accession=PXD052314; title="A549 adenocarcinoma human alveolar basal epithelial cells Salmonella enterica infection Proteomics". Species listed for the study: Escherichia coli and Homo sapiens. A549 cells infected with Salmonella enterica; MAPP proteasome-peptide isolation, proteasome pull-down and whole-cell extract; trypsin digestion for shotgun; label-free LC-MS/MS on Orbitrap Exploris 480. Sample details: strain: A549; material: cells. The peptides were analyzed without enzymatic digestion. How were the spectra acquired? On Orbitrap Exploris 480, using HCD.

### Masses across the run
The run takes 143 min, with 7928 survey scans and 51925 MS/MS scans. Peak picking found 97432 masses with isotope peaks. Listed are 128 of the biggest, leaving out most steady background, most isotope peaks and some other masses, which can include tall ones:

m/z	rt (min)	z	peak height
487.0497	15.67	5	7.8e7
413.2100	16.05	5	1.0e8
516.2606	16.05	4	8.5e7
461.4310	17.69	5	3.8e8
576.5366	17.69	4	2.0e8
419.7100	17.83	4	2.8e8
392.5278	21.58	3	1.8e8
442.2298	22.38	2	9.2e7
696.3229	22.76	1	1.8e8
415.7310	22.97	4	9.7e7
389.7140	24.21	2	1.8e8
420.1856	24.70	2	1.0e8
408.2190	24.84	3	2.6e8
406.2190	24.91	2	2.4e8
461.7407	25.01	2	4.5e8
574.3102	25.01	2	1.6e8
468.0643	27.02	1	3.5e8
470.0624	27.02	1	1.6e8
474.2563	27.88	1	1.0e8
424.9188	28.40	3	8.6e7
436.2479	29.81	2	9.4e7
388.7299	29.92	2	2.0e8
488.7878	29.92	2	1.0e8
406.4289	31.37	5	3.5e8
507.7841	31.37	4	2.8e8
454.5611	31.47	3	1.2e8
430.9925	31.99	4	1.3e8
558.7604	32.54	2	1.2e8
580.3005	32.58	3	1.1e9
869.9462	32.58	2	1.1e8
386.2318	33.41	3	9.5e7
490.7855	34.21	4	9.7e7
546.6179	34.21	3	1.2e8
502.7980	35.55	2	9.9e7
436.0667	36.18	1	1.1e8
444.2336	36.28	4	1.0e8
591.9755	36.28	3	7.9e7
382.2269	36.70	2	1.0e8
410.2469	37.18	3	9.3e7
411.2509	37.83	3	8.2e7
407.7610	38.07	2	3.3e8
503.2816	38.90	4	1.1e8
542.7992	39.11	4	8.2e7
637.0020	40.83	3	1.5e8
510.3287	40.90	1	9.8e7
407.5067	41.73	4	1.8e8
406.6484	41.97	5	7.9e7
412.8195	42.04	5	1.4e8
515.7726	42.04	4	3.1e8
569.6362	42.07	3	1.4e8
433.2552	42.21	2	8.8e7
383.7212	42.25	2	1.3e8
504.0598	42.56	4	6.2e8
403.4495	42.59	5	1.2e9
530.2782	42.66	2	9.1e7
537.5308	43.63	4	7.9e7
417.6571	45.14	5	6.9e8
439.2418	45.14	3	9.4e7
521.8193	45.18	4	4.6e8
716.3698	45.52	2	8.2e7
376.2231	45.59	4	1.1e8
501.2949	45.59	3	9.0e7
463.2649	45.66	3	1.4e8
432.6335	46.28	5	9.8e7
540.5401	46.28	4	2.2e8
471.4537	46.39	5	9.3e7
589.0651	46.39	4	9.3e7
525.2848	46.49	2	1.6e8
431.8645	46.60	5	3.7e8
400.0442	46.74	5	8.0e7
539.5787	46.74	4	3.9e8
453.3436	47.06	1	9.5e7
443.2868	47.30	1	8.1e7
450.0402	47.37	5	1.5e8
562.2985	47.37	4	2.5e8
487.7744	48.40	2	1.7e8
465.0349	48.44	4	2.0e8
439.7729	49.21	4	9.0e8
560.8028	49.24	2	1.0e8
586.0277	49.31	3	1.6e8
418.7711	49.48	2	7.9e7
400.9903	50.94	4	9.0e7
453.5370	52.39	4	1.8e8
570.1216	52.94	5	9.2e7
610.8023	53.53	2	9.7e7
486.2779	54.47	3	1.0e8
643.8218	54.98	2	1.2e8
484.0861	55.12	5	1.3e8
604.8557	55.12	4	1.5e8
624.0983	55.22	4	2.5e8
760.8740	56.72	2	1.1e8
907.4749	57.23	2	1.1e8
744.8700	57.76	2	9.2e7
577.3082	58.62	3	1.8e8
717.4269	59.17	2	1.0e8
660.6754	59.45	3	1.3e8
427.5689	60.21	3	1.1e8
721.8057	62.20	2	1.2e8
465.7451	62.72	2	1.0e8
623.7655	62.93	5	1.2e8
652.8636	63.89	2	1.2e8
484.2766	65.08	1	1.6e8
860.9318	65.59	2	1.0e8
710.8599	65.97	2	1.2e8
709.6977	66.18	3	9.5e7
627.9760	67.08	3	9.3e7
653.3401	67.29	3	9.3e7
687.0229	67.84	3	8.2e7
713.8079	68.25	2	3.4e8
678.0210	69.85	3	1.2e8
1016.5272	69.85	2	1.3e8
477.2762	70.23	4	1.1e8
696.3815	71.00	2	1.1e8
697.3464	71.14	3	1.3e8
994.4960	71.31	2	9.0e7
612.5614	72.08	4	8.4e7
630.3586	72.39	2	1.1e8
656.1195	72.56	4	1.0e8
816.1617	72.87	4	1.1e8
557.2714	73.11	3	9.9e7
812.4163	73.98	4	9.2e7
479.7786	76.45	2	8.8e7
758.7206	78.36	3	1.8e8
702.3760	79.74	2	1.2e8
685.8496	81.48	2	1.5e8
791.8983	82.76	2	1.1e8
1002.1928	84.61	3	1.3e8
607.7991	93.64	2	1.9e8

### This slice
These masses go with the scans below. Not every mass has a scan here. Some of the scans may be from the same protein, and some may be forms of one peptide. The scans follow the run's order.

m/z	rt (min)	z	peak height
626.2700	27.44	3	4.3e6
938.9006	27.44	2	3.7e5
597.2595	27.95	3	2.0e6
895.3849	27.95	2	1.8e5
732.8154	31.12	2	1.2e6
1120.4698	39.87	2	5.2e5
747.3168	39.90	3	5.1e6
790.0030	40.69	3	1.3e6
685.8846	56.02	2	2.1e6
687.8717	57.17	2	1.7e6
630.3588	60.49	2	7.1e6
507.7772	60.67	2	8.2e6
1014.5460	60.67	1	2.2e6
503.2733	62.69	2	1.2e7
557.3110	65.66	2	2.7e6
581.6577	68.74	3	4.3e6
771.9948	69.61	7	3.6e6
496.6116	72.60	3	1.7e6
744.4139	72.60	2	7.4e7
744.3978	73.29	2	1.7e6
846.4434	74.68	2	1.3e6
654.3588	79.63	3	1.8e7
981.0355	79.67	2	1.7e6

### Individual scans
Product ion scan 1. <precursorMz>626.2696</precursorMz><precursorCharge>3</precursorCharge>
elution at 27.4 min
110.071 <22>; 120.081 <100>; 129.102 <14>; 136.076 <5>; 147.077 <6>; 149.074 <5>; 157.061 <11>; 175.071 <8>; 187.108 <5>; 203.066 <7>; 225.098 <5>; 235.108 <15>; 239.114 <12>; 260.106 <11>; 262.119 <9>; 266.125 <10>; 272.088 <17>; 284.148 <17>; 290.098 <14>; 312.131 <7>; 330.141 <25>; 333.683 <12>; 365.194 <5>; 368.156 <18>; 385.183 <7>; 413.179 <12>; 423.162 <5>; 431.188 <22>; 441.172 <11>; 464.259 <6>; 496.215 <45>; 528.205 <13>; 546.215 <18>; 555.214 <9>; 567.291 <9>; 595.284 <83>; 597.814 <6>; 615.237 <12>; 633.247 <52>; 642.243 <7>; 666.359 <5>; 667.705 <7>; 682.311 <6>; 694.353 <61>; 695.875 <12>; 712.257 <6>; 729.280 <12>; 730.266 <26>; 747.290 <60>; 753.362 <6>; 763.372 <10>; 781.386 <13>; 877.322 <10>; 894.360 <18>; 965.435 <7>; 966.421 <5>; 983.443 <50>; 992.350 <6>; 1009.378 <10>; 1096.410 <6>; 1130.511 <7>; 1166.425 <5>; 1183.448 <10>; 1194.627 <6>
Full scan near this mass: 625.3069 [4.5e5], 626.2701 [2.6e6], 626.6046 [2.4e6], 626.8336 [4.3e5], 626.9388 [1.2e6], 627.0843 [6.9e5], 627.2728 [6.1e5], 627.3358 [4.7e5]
Fragment matches: {"330.141": "y3", "431.188": "y4", "546.215": "y5", "633.247": "y6", "747.290": "y7", "894.360": "y8", "1009.378": "y9", "1096.410": "y10", "1183.448": "y11", "368.156": "b3", "496.215": "b4", "595.284": "b5", "694.353": "b6", "781.386": "b7", "983.443": "b9", "1130.511": "b10", "175.071": "y2-18", "312.131": "y3-18", "413.179": "y4-18", "528.205": "y5-18", "615.237": "y6-18", "729.280": "y7-18", "730.266": "y7-17", "992.350": "y9-17", "1166.425": "y11-17", "763.372": "b7-18", "965.435": "b9-18", "966.421": "b9-17", "567.291": "a5", "666.359": "a6", "187.108": "VS internal", "203.066": "SD internal", "225.098": "HS internal", "239.114": "TH internal", "262.119": "FN internal", "266.125": "HQ internal", "272.088": "SSD-18 internal", "290.098": "SSD internal", "365.194": "HQV internal", "441.172": "SDTH internal", "464.259": "HQVV internal", "110.071": "H immonium", "120.081": "F immonium"}
Ranked matches:
#1 TEHQVVSSDFNSDTHSS (0.99)

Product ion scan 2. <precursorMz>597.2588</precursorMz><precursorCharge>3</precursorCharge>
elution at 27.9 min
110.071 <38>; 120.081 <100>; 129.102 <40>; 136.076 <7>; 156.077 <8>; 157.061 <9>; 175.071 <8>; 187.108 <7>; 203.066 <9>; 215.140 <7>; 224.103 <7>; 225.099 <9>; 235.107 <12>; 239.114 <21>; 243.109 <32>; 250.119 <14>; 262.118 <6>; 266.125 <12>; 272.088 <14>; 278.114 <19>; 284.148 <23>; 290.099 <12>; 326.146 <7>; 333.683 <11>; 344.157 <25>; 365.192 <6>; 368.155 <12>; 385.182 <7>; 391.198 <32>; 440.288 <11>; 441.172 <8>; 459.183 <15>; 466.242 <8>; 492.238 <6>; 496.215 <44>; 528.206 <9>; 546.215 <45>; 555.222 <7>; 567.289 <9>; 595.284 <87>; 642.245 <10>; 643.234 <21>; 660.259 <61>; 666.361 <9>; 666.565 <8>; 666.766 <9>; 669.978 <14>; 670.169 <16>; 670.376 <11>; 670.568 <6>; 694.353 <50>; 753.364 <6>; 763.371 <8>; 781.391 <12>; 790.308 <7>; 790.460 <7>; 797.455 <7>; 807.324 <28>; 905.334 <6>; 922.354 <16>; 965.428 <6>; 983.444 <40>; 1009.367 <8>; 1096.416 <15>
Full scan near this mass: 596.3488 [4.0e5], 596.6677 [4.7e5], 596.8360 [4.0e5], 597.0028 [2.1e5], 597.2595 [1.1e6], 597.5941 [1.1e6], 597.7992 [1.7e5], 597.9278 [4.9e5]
Relative to scan 1, the neutral mass is about 87.03 Da lighter. Recurring here: that scan's b3, b4, b5, b6, b7 and b9. Moved by the same mass: scan 1's y3 to 243.109 (y2 here), y4 to 344.157 (y3 here), y5 to 459.183 (y4 here), y6 to 546.215 (y5 here), y7 to 660.259 (y6 here).
Fragment matches: {"243.109": "y2", "344.157": "y3", "459.183": "y4", "546.215": "y5", "660.259": "y6", "807.324": "y7", "922.354": "y8", "1096.416": "y10", "368.155": "b3", "496.215": "b4", "595.284": "b5", "694.353": "b6", "781.391": "b7", "391.198": "b7^2", "983.444": "b9", "225.099": "y2-18", "326.146": "y3-18", "441.172": "y4-18", "528.206": "y5-18", "642.245": "y6-18", "643.234": "y6-17", "790.308": "y7-17", "905.334": "y8-17", "763.371": "b7-18", "965.428": "b9-18", "567.289": "a5", "666.361": "a6", "157.061": "SS-18 internal", "175.071": "SS internal", "187.108": "VS internal", "203.066": "SD internal", "239.114": "TH internal", "262.118": "FN internal", "266.125": "HQ internal", "272.088": "SSD-18 internal", "290.099": "SSD internal", "365.192": "HQV internal", "110.071": "H immonium", "120.081": "F immonium"}
Ranked matches:
#1 TEHQVVSSDFNSDTHS (0.99)

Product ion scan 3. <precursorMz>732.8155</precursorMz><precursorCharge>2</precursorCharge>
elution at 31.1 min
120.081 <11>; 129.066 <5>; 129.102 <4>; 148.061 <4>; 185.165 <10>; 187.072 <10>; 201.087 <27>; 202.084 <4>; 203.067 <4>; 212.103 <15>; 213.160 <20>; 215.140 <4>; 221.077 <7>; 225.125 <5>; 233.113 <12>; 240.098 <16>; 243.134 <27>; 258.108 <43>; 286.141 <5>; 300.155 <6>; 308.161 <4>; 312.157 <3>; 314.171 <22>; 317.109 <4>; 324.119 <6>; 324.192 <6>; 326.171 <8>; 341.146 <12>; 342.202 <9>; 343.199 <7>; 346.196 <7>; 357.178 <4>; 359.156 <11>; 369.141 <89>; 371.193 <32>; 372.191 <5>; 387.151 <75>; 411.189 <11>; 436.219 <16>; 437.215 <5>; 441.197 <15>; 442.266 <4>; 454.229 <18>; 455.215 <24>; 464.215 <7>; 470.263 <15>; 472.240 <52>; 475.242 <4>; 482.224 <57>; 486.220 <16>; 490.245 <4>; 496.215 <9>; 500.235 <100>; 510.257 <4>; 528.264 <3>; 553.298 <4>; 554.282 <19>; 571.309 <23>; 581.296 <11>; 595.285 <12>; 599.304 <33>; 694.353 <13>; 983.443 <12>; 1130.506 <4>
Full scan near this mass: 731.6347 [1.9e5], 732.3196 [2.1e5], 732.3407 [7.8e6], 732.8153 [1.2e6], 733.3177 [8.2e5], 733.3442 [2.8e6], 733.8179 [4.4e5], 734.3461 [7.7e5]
Relative to scan 2, the neutral mass is about 325.14 Da lighter. Shared peaks include that scan's b4, b5, b6 and b9. Moved by the same mass: scan 2's y5 to 221.077 (y2 here).
Fragment matches: {"221.077": "y2", "496.215": "b4", "595.285": "b5", "694.353": "b6", "983.443": "b9", "1130.506": "b10", "203.067": "y2-18", "317.109": "y3-18", "120.081": "F immonium"}
Ranked matches:
#1 TEHQVVSSDFNSD (0.90)

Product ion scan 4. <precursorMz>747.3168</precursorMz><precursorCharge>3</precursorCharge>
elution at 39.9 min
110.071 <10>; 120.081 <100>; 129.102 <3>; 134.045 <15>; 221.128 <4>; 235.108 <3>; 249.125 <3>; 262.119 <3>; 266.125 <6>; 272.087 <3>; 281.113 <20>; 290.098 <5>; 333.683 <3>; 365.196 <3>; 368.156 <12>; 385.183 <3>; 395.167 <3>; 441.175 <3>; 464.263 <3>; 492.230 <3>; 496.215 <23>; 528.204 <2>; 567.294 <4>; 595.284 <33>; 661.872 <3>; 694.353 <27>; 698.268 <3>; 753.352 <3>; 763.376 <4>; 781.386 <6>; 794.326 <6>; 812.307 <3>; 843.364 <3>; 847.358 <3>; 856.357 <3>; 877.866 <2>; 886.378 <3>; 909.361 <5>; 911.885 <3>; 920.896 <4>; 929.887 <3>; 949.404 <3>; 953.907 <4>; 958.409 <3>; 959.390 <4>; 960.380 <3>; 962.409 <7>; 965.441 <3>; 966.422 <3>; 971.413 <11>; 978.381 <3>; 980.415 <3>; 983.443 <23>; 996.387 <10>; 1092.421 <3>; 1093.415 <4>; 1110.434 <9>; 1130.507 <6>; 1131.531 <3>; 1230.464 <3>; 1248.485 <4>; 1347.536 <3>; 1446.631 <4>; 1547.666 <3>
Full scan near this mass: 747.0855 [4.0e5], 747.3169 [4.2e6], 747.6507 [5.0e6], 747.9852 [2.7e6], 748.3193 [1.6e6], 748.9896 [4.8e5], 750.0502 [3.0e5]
Relative to scan 1, the neutral mass is about 363.14 Da heavier. Recurring here: scan 1's b3, b4, b5, b6, b7, b9 and b10. Shifted by that mass: that scan's y4 to 794.326 (y7 here), y5 to 909.361 (y8 here), y6 to 996.387 (y9 here), y7 to 1110.434 (y10 here).
Fragment matches: {"134.045": "y1", "281.113": "y2", "794.326": "y7", "909.361": "y8", "996.387": "y9", "1110.434": "y10", "368.156": "b3", "496.215": "b4", "595.284": "b5", "694.353": "b6", "781.386": "b7", "983.443": "b9", "492.230": "b9^2", "1130.507": "b10", "1446.631": "b13", "1547.666": "b14", "886.378": "b16^2", "929.887": "b17^2", "980.415": "b18^2", "978.381": "y9-18", "1092.421": "y10-18", "1093.415": "y10-17", "763.376": "b7-18", "965.441": "b9-18", "966.422": "b9-17", "877.866": "b16-17^2", "920.896": "b17-18^2", "971.413": "b18-18^2", "221.128": "TF-28 internal", "249.125": "TF internal", "262.119": "FN internal", "266.125": "HQ internal", "272.087": "SSD-18 internal", "290.098": "SSD internal", "365.196": "HQV internal", "395.167": "EHQ internal", "441.175": "SDTH internal", "464.263": "HQVV internal", "110.071": "H immonium", "120.081": "F immonium"}
Ranked matches:
#1 TEHQVVSSDFNSDTHSSTFD (0.99)

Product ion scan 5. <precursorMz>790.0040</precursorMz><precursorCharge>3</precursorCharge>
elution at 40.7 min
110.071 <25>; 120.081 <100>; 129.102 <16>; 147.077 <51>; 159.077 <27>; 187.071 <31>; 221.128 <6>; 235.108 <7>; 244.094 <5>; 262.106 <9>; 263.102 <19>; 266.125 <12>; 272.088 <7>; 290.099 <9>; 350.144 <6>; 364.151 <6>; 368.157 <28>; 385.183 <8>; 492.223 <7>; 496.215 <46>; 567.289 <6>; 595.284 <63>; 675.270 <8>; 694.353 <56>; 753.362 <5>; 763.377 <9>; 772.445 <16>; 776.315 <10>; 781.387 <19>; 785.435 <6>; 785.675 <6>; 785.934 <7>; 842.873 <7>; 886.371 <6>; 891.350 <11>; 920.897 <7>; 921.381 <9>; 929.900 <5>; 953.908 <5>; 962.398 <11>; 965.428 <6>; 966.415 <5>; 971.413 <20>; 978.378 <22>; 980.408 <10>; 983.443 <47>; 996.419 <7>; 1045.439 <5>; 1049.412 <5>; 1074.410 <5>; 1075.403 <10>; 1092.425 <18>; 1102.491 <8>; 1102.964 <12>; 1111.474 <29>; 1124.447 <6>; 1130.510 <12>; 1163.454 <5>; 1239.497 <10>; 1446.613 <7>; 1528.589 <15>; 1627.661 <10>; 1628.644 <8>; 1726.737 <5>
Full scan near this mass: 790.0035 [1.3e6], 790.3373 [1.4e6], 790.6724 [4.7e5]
Compared with scan 4, this peptide measures about 128.06 Da heavier. Shared peaks include scan 4's b7, b9, b9^2, b10, b13, b16^2, b17^2 and b18^2. Shifted by that mass: scan 4's y1 to 262.106 (y3 here), y9 to 1124.447 (y11 here).
Fragment matches: {"147.077": "y2", "262.106": "y3", "1124.447": "y11", "368.157": "b3", "496.215": "b4", "595.284": "b5", "694.353": "b6", "781.387": "b7", "983.443": "b9", "492.223": "b9^2", "1130.510": "b10", "1446.613": "b13", "842.873": "b15^2", "886.371": "b16^2", "929.900": "b17^2", "980.408": "b18^2", "1111.474": "b20^2", "244.094": "y3-18", "350.144": "b3-18", "763.377": "b7-18", "965.428": "b9-18", "966.415": "b9-17", "920.897": "b17-18^2", "921.381": "b17-17^2", "971.413": "b18-18^2", "1045.439": "b19-17^2", "1102.964": "b20-17^2", "567.289": "a5", "159.077": "DA-28 internal", "187.071": "DA internal", "235.108": "DF-28 internal", "263.102": "DF internal", "266.125": "HQ internal", "272.088": "SSD-18 internal", "290.099": "SSD internal", "364.151": "TFD internal", "110.071": "H immonium", "120.081": "F immonium"}
Ranked matches:
#1 TEHQVVSSDFNSDTHSSTFDAG (0.99)

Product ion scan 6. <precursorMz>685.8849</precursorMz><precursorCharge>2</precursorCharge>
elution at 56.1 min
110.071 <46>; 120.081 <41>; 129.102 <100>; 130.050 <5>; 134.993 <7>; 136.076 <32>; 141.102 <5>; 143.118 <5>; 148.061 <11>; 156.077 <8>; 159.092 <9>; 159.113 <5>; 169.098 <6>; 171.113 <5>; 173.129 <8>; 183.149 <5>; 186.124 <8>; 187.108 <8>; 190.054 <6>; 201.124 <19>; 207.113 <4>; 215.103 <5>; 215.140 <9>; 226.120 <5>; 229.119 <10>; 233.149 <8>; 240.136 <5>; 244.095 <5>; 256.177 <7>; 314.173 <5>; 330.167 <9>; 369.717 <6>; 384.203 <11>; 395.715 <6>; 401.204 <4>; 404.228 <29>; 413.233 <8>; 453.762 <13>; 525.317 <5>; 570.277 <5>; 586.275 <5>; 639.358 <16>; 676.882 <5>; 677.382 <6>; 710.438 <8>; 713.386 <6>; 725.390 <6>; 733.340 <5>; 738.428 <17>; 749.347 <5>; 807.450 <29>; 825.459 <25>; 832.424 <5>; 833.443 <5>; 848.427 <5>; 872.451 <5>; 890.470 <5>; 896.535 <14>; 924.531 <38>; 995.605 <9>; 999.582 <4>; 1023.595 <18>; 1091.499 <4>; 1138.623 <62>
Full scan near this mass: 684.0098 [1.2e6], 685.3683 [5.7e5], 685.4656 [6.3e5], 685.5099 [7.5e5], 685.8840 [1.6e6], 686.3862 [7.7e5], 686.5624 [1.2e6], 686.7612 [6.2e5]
Fragment matches: {"233.149": "y2", "256.177": "b2", "525.317": "b5", "639.358": "b6", "738.428": "b7", "369.717": "b7^2", "825.459": "b8", "413.233": "b8^2", "924.531": "b9", "1023.595": "b10", "1138.623": "b11", "215.140": "y2-18", "330.167": "y3-18", "807.450": "b8-18", "404.228": "b8-18^2", "453.762": "b9-18^2", "896.535": "a9", "995.605": "a10", "676.882": "p-18^2", "314.173": "VVD internal", "401.204": "SVVD internal", "677.382": "p-18^2 iso1"}
Ranked matches:
#1 RVPTANVSVVDLT (0.99)

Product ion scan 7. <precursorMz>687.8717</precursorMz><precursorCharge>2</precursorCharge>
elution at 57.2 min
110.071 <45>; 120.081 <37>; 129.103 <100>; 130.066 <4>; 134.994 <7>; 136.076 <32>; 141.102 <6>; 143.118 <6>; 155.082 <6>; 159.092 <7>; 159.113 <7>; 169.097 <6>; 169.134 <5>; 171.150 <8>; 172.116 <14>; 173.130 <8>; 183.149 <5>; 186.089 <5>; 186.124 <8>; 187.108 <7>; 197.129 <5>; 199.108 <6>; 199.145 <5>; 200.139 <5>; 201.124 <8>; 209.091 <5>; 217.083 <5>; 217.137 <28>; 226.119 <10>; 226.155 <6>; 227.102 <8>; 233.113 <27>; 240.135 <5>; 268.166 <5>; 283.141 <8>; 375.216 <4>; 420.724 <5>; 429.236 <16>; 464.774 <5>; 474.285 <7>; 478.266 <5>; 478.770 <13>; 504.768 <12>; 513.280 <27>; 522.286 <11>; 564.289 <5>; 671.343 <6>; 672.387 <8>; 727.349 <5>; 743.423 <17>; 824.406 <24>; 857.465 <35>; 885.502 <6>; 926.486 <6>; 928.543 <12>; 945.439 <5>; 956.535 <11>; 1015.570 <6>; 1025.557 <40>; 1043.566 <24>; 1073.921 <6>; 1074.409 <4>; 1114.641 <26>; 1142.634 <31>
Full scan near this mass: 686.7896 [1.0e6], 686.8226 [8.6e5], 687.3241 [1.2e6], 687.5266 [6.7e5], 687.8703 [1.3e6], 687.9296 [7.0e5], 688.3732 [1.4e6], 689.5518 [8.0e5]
Fragment matches: {"233.113": "y2", "375.216": "b3", "474.285": "b4", "672.387": "b6", "743.423": "b7", "857.465": "b8", "429.236": "b8^2", "956.535": "b9", "478.770": "b9^2", "1043.566": "b10", "522.286": "b10^2", "1142.634": "b11", "420.724": "b8-17^2", "1025.557": "b10-18", "513.280": "b10-18^2", "928.543": "a9", "1015.570": "a10", "1114.641": "a11", "120.081": "F immonium"}
Ranked matches:
#1 AFRVPTANVSVVD (0.99)

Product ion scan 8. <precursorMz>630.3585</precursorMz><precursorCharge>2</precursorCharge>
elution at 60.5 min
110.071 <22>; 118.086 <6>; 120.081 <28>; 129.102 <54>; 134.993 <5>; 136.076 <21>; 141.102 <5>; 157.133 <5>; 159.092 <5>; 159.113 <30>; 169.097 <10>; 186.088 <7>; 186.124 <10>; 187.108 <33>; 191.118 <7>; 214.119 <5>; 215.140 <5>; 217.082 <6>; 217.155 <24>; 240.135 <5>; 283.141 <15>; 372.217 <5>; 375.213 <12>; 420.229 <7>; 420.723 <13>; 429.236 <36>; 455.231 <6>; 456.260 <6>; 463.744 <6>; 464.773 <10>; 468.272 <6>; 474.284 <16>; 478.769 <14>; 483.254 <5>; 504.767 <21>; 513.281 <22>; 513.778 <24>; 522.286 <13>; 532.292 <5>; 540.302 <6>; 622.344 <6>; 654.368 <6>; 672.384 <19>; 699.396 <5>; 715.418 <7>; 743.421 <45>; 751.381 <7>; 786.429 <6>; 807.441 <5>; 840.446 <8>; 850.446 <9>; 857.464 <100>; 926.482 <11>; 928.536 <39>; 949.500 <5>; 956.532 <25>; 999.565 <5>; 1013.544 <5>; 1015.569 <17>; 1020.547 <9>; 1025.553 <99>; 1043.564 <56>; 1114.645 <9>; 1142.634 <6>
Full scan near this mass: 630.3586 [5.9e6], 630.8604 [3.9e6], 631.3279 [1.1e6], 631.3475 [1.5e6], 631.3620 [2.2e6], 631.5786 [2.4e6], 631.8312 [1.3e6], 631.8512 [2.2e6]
Relative to scan 7, this peptide measures about 115.03 Da lighter. Recurring here: that scan's b7, b8, b8^2, b9, b9^2, b10, b10^2 and b11. Moved by the same mass: scan 7's y2 to 118.086 (y1 here).
Fragment matches: {"118.086": "y1", "217.155": "y2", "786.429": "y8", "375.213": "b3", "474.284": "b4", "672.384": "b6", "743.421": "b7", "372.217": "b7^2", "857.464": "b8", "429.236": "b8^2", "956.532": "b9", "478.769": "b9^2", "1043.564": "b10", "522.286": "b10^2", "1142.634": "b11", "654.368": "b6-18", "420.229": "b8-18^2", "420.723": "b8-17^2", "1025.553": "b10-18", "513.281": "b10-18^2", "513.778": "b10-17^2", "191.118": "a2", "928.536": "a9", "1015.569": "a10", "1114.645": "a11", "159.113": "VS-28 internal", "169.097": "VS-18 internal", "186.088": "AN internal", "186.124": "NV-28 internal", "187.108": "VS internal", "214.119": "NV internal", "483.254": "PTANV internal", "120.081": "F immonium"}
Ranked matches:
#1 AFRVPTANVSVV (0.99)

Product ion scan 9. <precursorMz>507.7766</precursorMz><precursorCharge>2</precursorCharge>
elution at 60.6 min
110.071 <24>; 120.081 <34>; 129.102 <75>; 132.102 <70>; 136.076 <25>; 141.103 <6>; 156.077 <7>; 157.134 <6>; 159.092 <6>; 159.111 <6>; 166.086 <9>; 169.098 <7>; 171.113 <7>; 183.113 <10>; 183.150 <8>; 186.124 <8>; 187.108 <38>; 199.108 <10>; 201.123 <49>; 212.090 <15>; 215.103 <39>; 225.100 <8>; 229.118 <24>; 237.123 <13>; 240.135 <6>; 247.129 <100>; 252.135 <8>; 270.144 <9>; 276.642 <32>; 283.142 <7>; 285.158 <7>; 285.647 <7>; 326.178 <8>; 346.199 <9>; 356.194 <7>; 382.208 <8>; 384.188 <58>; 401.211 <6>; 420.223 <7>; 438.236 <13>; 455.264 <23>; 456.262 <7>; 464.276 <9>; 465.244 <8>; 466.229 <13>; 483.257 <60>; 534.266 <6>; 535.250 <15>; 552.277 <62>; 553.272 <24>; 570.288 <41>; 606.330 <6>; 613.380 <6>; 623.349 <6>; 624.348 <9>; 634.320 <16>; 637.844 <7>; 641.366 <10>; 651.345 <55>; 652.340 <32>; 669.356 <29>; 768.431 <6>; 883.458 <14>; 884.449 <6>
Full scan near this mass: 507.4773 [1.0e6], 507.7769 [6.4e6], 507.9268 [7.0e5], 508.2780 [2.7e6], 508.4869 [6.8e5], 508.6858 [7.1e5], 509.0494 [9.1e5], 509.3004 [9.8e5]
Fragment matches: {"132.102": "y1", "247.129": "y2", "346.199": "y3", "199.108": "b2", "270.144": "b3", "384.188": "b4", "483.257": "b5", "570.288": "b6", "669.356": "b7", "768.431": "b8", "883.458": "b9", "229.118": "y2-18", "252.135": "b3-18", "465.244": "b5-18", "466.229": "b5-17", "552.277": "b6-18", "651.345": "b7-18", "171.113": "a2", "356.194": "a4", "455.264": "a5", "641.366": "a7", "159.111": "VS-28 internal", "169.098": "VS-18 internal", "187.108": "VS internal", "215.103": "VD internal", "285.158": "ANV internal"}
Ranked matches:
#1 PTANVSVVDL (0.99)

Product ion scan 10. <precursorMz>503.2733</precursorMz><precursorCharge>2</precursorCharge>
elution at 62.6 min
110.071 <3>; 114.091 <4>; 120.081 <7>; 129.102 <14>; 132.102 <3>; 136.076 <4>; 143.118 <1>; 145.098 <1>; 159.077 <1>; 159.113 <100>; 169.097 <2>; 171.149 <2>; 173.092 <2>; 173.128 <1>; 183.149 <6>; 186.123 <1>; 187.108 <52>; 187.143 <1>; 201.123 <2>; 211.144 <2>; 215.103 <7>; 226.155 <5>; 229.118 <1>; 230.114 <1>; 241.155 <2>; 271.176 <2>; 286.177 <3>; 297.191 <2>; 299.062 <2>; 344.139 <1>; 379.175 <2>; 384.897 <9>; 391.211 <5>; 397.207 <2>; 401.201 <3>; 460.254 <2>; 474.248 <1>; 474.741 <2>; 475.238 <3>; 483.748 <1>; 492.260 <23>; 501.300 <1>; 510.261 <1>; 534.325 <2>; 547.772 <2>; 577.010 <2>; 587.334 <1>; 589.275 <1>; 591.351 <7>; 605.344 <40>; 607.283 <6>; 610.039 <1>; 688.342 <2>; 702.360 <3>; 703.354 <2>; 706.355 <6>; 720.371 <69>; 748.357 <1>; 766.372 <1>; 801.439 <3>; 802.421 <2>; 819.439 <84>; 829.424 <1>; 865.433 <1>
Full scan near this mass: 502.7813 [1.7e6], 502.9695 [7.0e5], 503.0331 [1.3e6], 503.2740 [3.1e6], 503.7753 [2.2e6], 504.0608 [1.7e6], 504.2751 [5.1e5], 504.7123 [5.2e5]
Fragment matches: {"132.102": "y1", "391.211": "y3", "492.260": "y4", "605.344": "y5", "720.371": "y6", "819.439": "y7", "187.108": "b2", "286.177": "b3", "401.201": "b4", "114.091": "y1-18", "271.176": "y2-17", "474.248": "y4-18", "475.238": "y4-17", "587.334": "y5-18", "702.360": "y6-18", "169.097": "b2-18", "159.113": "a2", "201.123": "DL-28 internal", "215.103": "VD internal", "229.118": "DL internal"}
Ranked matches:
#1 SVVDLTCRL (0.99)

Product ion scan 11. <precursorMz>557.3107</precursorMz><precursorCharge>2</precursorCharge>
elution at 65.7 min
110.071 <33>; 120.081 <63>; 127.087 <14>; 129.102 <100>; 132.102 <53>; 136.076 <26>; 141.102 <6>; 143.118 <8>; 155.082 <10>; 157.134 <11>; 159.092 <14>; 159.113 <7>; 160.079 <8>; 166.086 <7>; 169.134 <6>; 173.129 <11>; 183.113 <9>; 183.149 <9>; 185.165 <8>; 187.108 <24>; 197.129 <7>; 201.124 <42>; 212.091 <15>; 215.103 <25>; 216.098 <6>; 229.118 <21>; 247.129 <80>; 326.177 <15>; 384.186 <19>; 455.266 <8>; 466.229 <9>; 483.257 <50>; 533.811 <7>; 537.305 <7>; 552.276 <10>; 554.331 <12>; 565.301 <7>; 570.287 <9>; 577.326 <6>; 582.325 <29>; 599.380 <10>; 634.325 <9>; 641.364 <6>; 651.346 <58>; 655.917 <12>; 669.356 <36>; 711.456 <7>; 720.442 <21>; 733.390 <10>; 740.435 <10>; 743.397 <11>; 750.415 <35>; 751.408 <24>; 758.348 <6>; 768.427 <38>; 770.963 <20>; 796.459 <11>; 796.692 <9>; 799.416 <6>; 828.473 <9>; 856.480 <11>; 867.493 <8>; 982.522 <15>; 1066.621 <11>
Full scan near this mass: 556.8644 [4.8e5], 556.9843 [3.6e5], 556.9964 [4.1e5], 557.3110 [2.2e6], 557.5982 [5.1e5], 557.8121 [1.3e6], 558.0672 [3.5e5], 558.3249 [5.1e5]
Against scan 9, the neutral mass is about 99.07 Da heavier. Shared peaks include that scan's y1 and y2. Shifted by that mass: that scan's b4 to 483.257 (b5 here), b5 to 582.325 (b6 here), b6 to 669.356 (b7 here), b7 to 768.427 (b8 here), b8 to 867.493 (b9 here).
Fragment matches: {"132.102": "y1", "247.129": "y2", "197.129": "b2", "483.257": "b5", "582.325": "b6", "669.356": "b7", "768.427": "b8", "867.493": "b9", "982.522": "b10", "229.118": "y2-18", "799.416": "y8-17", "466.229": "b5-17", "565.301": "b6-17", "651.346": "b7-18", "750.415": "b8-18", "169.134": "a2", "554.331": "a6", "641.364": "a7", "740.435": "a8", "159.113": "VS-28 internal", "187.108": "VS internal", "215.103": "VD internal", "384.186": "PTAN internal", "570.287": "PTANVS internal"}
Ranked matches:
#1 VPTANVSVVDL (0.98)

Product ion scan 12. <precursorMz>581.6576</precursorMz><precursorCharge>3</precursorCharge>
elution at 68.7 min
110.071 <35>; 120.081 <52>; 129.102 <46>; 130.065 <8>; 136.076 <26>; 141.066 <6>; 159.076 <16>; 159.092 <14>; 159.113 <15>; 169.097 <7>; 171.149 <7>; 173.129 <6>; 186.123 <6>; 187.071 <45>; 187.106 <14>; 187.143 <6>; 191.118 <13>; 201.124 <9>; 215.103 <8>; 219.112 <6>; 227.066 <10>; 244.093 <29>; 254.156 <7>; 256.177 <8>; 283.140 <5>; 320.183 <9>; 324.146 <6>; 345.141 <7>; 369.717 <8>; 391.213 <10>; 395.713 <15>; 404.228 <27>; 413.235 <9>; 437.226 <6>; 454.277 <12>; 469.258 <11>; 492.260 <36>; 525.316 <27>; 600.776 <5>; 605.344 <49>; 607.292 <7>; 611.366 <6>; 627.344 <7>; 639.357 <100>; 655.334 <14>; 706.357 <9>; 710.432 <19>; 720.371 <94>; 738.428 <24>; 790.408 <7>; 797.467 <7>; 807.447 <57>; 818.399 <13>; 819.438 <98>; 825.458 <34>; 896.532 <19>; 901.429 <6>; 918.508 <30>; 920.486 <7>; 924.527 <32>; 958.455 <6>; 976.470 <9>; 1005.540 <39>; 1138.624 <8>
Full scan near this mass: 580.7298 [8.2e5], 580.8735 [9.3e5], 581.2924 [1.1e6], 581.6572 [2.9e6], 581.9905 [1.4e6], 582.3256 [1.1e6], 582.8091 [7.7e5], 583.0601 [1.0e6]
Against scan 6, this peptide measures about 372.20 Da heavier. Shared peaks include that scan's b5, b6, b7, b7^2, b8, b8^2, b9 and b11. Moved by the same mass: scan 6's y2 to 605.344 (y5 here).
Fragment matches: {"391.213": "y3", "492.260": "y4", "605.344": "y5", "720.371": "y6", "819.438": "y7", "918.508": "y8", "1005.540": "y9", "256.177": "b2", "454.277": "b4", "525.316": "b5", "639.357": "b6", "320.183": "b6^2", "738.428": "b7", "369.717": "b7^2", "825.458": "b8", "413.235": "b8^2", "924.527": "b9", "1138.624": "b11", "120.081": "b2-17^2", "254.156": "b5-18^2", "807.447": "b8-18", "404.228": "b8-18^2", "611.366": "a6", "710.432": "a7", "797.467": "a8", "896.532": "a9", "159.113": "VS-28 internal", "169.097": "VS-18 internal", "187.106": "VS internal", "215.103": "VD internal"}
Ranked matches:
#1 RVPTANVSVVDLTCRL (0.99)

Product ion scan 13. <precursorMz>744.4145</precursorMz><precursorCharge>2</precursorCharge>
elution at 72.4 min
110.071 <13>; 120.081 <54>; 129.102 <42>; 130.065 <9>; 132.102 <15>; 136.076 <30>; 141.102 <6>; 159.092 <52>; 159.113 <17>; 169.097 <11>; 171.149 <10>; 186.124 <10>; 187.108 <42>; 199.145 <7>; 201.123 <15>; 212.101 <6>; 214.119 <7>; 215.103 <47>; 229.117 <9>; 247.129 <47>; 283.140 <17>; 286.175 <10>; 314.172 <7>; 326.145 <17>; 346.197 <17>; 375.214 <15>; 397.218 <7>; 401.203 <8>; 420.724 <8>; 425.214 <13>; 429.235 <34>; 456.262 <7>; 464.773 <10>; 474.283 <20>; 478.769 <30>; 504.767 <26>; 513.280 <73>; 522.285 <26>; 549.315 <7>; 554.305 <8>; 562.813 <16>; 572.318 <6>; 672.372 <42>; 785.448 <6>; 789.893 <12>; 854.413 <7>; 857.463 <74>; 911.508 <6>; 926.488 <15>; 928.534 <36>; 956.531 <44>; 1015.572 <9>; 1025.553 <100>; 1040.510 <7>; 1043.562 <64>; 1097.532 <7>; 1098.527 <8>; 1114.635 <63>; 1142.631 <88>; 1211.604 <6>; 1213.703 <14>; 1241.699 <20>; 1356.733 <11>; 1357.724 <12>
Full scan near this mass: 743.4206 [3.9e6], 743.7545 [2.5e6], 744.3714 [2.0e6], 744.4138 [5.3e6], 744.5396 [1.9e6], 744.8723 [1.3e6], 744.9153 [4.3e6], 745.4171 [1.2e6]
Compared with scan 7, the neutral mass is about 113.09 Da heavier. The peaks in common include scan 7's b4, b8, b8^2, b9, b9^2, b10, b10^2 and b11. Moved by the same mass: that scan's y2 to 346.197 (y3 here).
Fragment matches: {"132.102": "y1", "247.129": "y2", "346.197": "y3", "375.214": "b3", "474.283": "b4", "857.463": "b8", "429.235": "b8^2", "956.531": "b9", "478.769": "b9^2", "1043.562": "b10", "522.285": "b10^2", "1142.631": "b11", "1241.699": "b12", "1356.733": "b13", "229.117": "y2-18", "554.305": "b5-17", "420.724": "b8-17^2", "1025.553": "b10-18", "513.280": "b10-18^2", "562.813": "b11-18^2", "928.534": "a9", "1015.572": "a10", "1114.635": "a11", "1213.703": "a12", "159.113": "VS-28 internal", "169.097": "VS-18 internal", "171.149": "VV-28 internal", "186.124": "NV-28 internal", "187.108": "VS internal", "199.145": "VV internal", "214.119": "NV internal", "215.103": "VD internal", "286.175": "VSV internal", "314.172": "VVD internal", "401.203": "SVVD internal", "120.081": "F immonium"}
Ranked matches:
#1 AFRVPTANVSVVDL (0.99)

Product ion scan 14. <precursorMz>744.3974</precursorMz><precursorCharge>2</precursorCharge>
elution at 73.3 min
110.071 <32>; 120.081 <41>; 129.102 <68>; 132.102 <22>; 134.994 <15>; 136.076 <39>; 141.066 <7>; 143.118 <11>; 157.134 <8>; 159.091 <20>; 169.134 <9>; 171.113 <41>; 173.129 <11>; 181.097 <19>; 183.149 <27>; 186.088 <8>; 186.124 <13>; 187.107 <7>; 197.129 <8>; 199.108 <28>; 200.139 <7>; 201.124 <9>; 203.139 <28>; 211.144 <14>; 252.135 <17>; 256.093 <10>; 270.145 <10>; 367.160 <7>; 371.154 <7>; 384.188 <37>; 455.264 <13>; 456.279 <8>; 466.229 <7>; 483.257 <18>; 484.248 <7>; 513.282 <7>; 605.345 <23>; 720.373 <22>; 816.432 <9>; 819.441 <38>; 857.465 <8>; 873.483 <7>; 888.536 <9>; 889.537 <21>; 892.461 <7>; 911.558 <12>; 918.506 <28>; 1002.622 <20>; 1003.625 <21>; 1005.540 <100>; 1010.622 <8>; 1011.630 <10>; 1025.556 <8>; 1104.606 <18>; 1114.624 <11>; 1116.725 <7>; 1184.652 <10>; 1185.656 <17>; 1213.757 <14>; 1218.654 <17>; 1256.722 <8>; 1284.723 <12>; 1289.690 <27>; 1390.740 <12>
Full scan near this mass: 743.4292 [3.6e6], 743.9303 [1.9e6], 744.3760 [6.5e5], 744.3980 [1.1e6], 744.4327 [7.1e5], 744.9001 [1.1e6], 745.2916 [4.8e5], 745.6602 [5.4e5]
Relative to scan 12, the neutral mass is about 255.17 Da lighter. Recurring here: that scan's y5, y6, y7, y8 and y9. Moved by the same mass: that scan's b4 to 199.108 (b2 here), b5 to 270.145 (b3 here), b6 to 384.188 (b4 here), b7 to 483.257 (b5 here).
Fragment matches: {"132.102": "y1", "605.345": "y5", "720.373": "y6", "819.441": "y7", "918.506": "y8", "1005.540": "y9", "1104.606": "y10", "1218.654": "y11", "1289.690": "y12", "1390.740": "y13", "199.108": "b2", "270.145": "b3", "384.188": "b4", "483.257": "b5", "181.097": "b2-18", "252.135": "b3-18", "367.160": "b4-17", "466.229": "b5-17", "171.113": "a2", "455.264": "a5", "186.088": "AN internal", "187.107": "VS internal"}
Ranked matches:
#1 PTANVSVVDLTCRL (0.99)

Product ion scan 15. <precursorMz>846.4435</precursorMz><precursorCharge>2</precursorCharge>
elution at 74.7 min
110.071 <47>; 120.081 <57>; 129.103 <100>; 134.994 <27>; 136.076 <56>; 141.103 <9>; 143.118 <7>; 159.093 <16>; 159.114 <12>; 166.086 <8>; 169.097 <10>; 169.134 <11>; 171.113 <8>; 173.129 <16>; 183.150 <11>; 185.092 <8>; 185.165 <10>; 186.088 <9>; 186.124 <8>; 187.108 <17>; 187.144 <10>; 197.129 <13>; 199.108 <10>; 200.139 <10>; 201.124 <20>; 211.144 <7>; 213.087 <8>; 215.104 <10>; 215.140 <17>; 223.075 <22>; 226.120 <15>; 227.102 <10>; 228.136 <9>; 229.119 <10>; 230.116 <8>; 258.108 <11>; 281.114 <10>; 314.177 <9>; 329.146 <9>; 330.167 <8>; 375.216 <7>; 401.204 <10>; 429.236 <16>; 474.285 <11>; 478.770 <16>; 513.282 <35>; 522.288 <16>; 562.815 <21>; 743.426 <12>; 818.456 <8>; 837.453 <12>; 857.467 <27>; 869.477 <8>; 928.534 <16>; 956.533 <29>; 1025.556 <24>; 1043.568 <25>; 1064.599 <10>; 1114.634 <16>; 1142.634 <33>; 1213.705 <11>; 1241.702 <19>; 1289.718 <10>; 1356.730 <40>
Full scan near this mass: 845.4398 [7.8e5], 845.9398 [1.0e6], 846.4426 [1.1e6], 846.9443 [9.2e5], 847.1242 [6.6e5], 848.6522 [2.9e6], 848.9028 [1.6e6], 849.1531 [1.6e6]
Relative to scan 13, the neutral mass is about 204.06 Da heavier. The peaks in common include scan 13's b8^2, b9, b9^2, b10, b10^2, b11, b12 and b13.
Fragment matches: {"223.075": "y2", "375.216": "b3", "474.285": "b4", "743.426": "b7", "857.467": "b8", "429.236": "b8^2", "956.533": "b9", "478.770": "b9^2", "1043.568": "b10", "522.288": "b10^2", "1142.634": "b11", "1241.702": "b12", "1356.730": "b13", "1025.556": "b10-18", "513.282": "b10-18^2", "562.815": "b11-18^2", "928.534": "a9", "1114.634": "a11", "1213.705": "a12", "330.167": "DLT internal", "401.204": "SVVD internal", "120.081": "F immonium"}
Ranked matches:
#1 AFRVPTANVSVVDLTC (0.99)

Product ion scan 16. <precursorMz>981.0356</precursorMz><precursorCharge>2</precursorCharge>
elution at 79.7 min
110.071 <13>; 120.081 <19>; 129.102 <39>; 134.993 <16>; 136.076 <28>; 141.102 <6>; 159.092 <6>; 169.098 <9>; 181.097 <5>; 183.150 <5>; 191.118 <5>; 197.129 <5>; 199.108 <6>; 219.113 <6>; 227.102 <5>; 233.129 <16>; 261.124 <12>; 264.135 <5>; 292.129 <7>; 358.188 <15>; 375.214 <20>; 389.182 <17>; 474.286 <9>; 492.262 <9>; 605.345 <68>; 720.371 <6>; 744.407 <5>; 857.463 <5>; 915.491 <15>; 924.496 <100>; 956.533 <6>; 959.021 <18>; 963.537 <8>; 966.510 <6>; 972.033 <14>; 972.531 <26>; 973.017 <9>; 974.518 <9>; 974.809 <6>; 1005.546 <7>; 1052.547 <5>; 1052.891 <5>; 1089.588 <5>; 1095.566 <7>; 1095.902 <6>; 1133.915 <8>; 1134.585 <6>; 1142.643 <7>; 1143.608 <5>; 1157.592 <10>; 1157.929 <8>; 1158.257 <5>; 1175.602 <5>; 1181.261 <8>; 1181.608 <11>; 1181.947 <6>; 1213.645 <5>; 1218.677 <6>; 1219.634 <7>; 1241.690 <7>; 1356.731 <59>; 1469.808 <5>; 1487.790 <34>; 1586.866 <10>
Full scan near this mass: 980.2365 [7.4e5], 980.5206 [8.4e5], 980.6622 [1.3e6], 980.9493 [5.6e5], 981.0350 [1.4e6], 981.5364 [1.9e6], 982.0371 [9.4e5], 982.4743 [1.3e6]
Against scan 12, this peptide measures about 218.11 Da heavier. Shared peaks include that scan's y4, y5, y6 and y9. Moved by the same mass: scan 12's b2 to 474.286 (b4 here), b6 to 857.463 (b8 here), b7 to 956.533 (b9 here), b9 to 1142.643 (b11 here), b11 to 1356.731 (b13 here).
Fragment matches: {"492.262": "y4", "605.345": "y5", "720.371": "y6", "1005.546": "y9", "1487.790": "y14", "744.407": "y14^2", "1586.866": "y15", "219.113": "b2", "375.214": "b3", "474.286": "b4", "857.463": "b8", "956.533": "b9", "1142.643": "b11", "1241.690": "b12", "1356.731": "b13", "1469.808": "b14", "915.491": "b17^2", "358.188": "b3-17", "191.118": "a2", "972.033": "p-18^2", "972.531": "p-17^2", "181.097": "PT-18 internal", "197.129": "VP internal", "199.108": "PT internal", "120.081": "F immonium"}
Ranked matches:
#1 AFRVPTANVSVVDLTCRL (0.99)

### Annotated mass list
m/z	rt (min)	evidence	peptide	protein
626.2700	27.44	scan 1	TEHQVVSSDFNSDTHSS	GAPDH
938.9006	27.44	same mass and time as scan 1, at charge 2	TEHQVVSSDFNSDTHSS	GAPDH
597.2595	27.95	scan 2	TEHQVVSSDFNSDTHS	GAPDH
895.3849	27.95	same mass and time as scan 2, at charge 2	TEHQVVSSDFNSDTHS	GAPDH
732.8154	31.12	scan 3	TEHQVVSSDFNSD	GAPDH
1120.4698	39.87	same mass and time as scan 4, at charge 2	TEHQVVSSDFNSDTHSSTFD	GAPDH
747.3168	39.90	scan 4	TEHQVVSSDFNSDTHSSTFD	GAPDH
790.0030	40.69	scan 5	TEHQVVSSDFNSDTHSSTFDAG	GAPDH
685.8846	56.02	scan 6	RVPTANVSVVDLT	GAPDH
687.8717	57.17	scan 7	AFRVPTANVSVVD	GAPDH
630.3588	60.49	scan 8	AFRVPTANVSVV	GAPDH
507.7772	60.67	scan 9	PTANVSVVDL	GAPDH
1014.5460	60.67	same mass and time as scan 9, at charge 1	PTANVSVVDL	GAPDH
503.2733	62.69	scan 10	SVVDLTCRL	GAPDH (or a close relative)
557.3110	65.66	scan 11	VPTANVSVVDL	GAPDH
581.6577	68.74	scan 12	RVPTANVSVVDLTCRL	GAPDH
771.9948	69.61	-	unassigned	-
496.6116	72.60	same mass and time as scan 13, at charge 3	AFRVPTANVSVVDL	GAPDH
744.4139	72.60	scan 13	AFRVPTANVSVVDL	GAPDH
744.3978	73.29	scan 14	PTANVSVVDLTCRL	GAPDH
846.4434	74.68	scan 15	AFRVPTANVSVVDLTC	GAPDH
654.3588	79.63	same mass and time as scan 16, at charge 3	AFRVPTANVSVVDLTCRL	GAPDH
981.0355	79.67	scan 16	AFRVPTANVSVVDLTCRL	GAPDH

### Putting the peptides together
- Scans 1, 2, 3, 4, 5, 6, 7, 8, 9, 10, 11, 12, 13, 14, 15 and 16: 16 peptides of Glyceraldehyde-3-phosphate dehydrogenase (GAPDH, P04406). These scans cover residues 232-249 and 277-298 of its 335 residues. 1 of the peptides could also come from a close relative.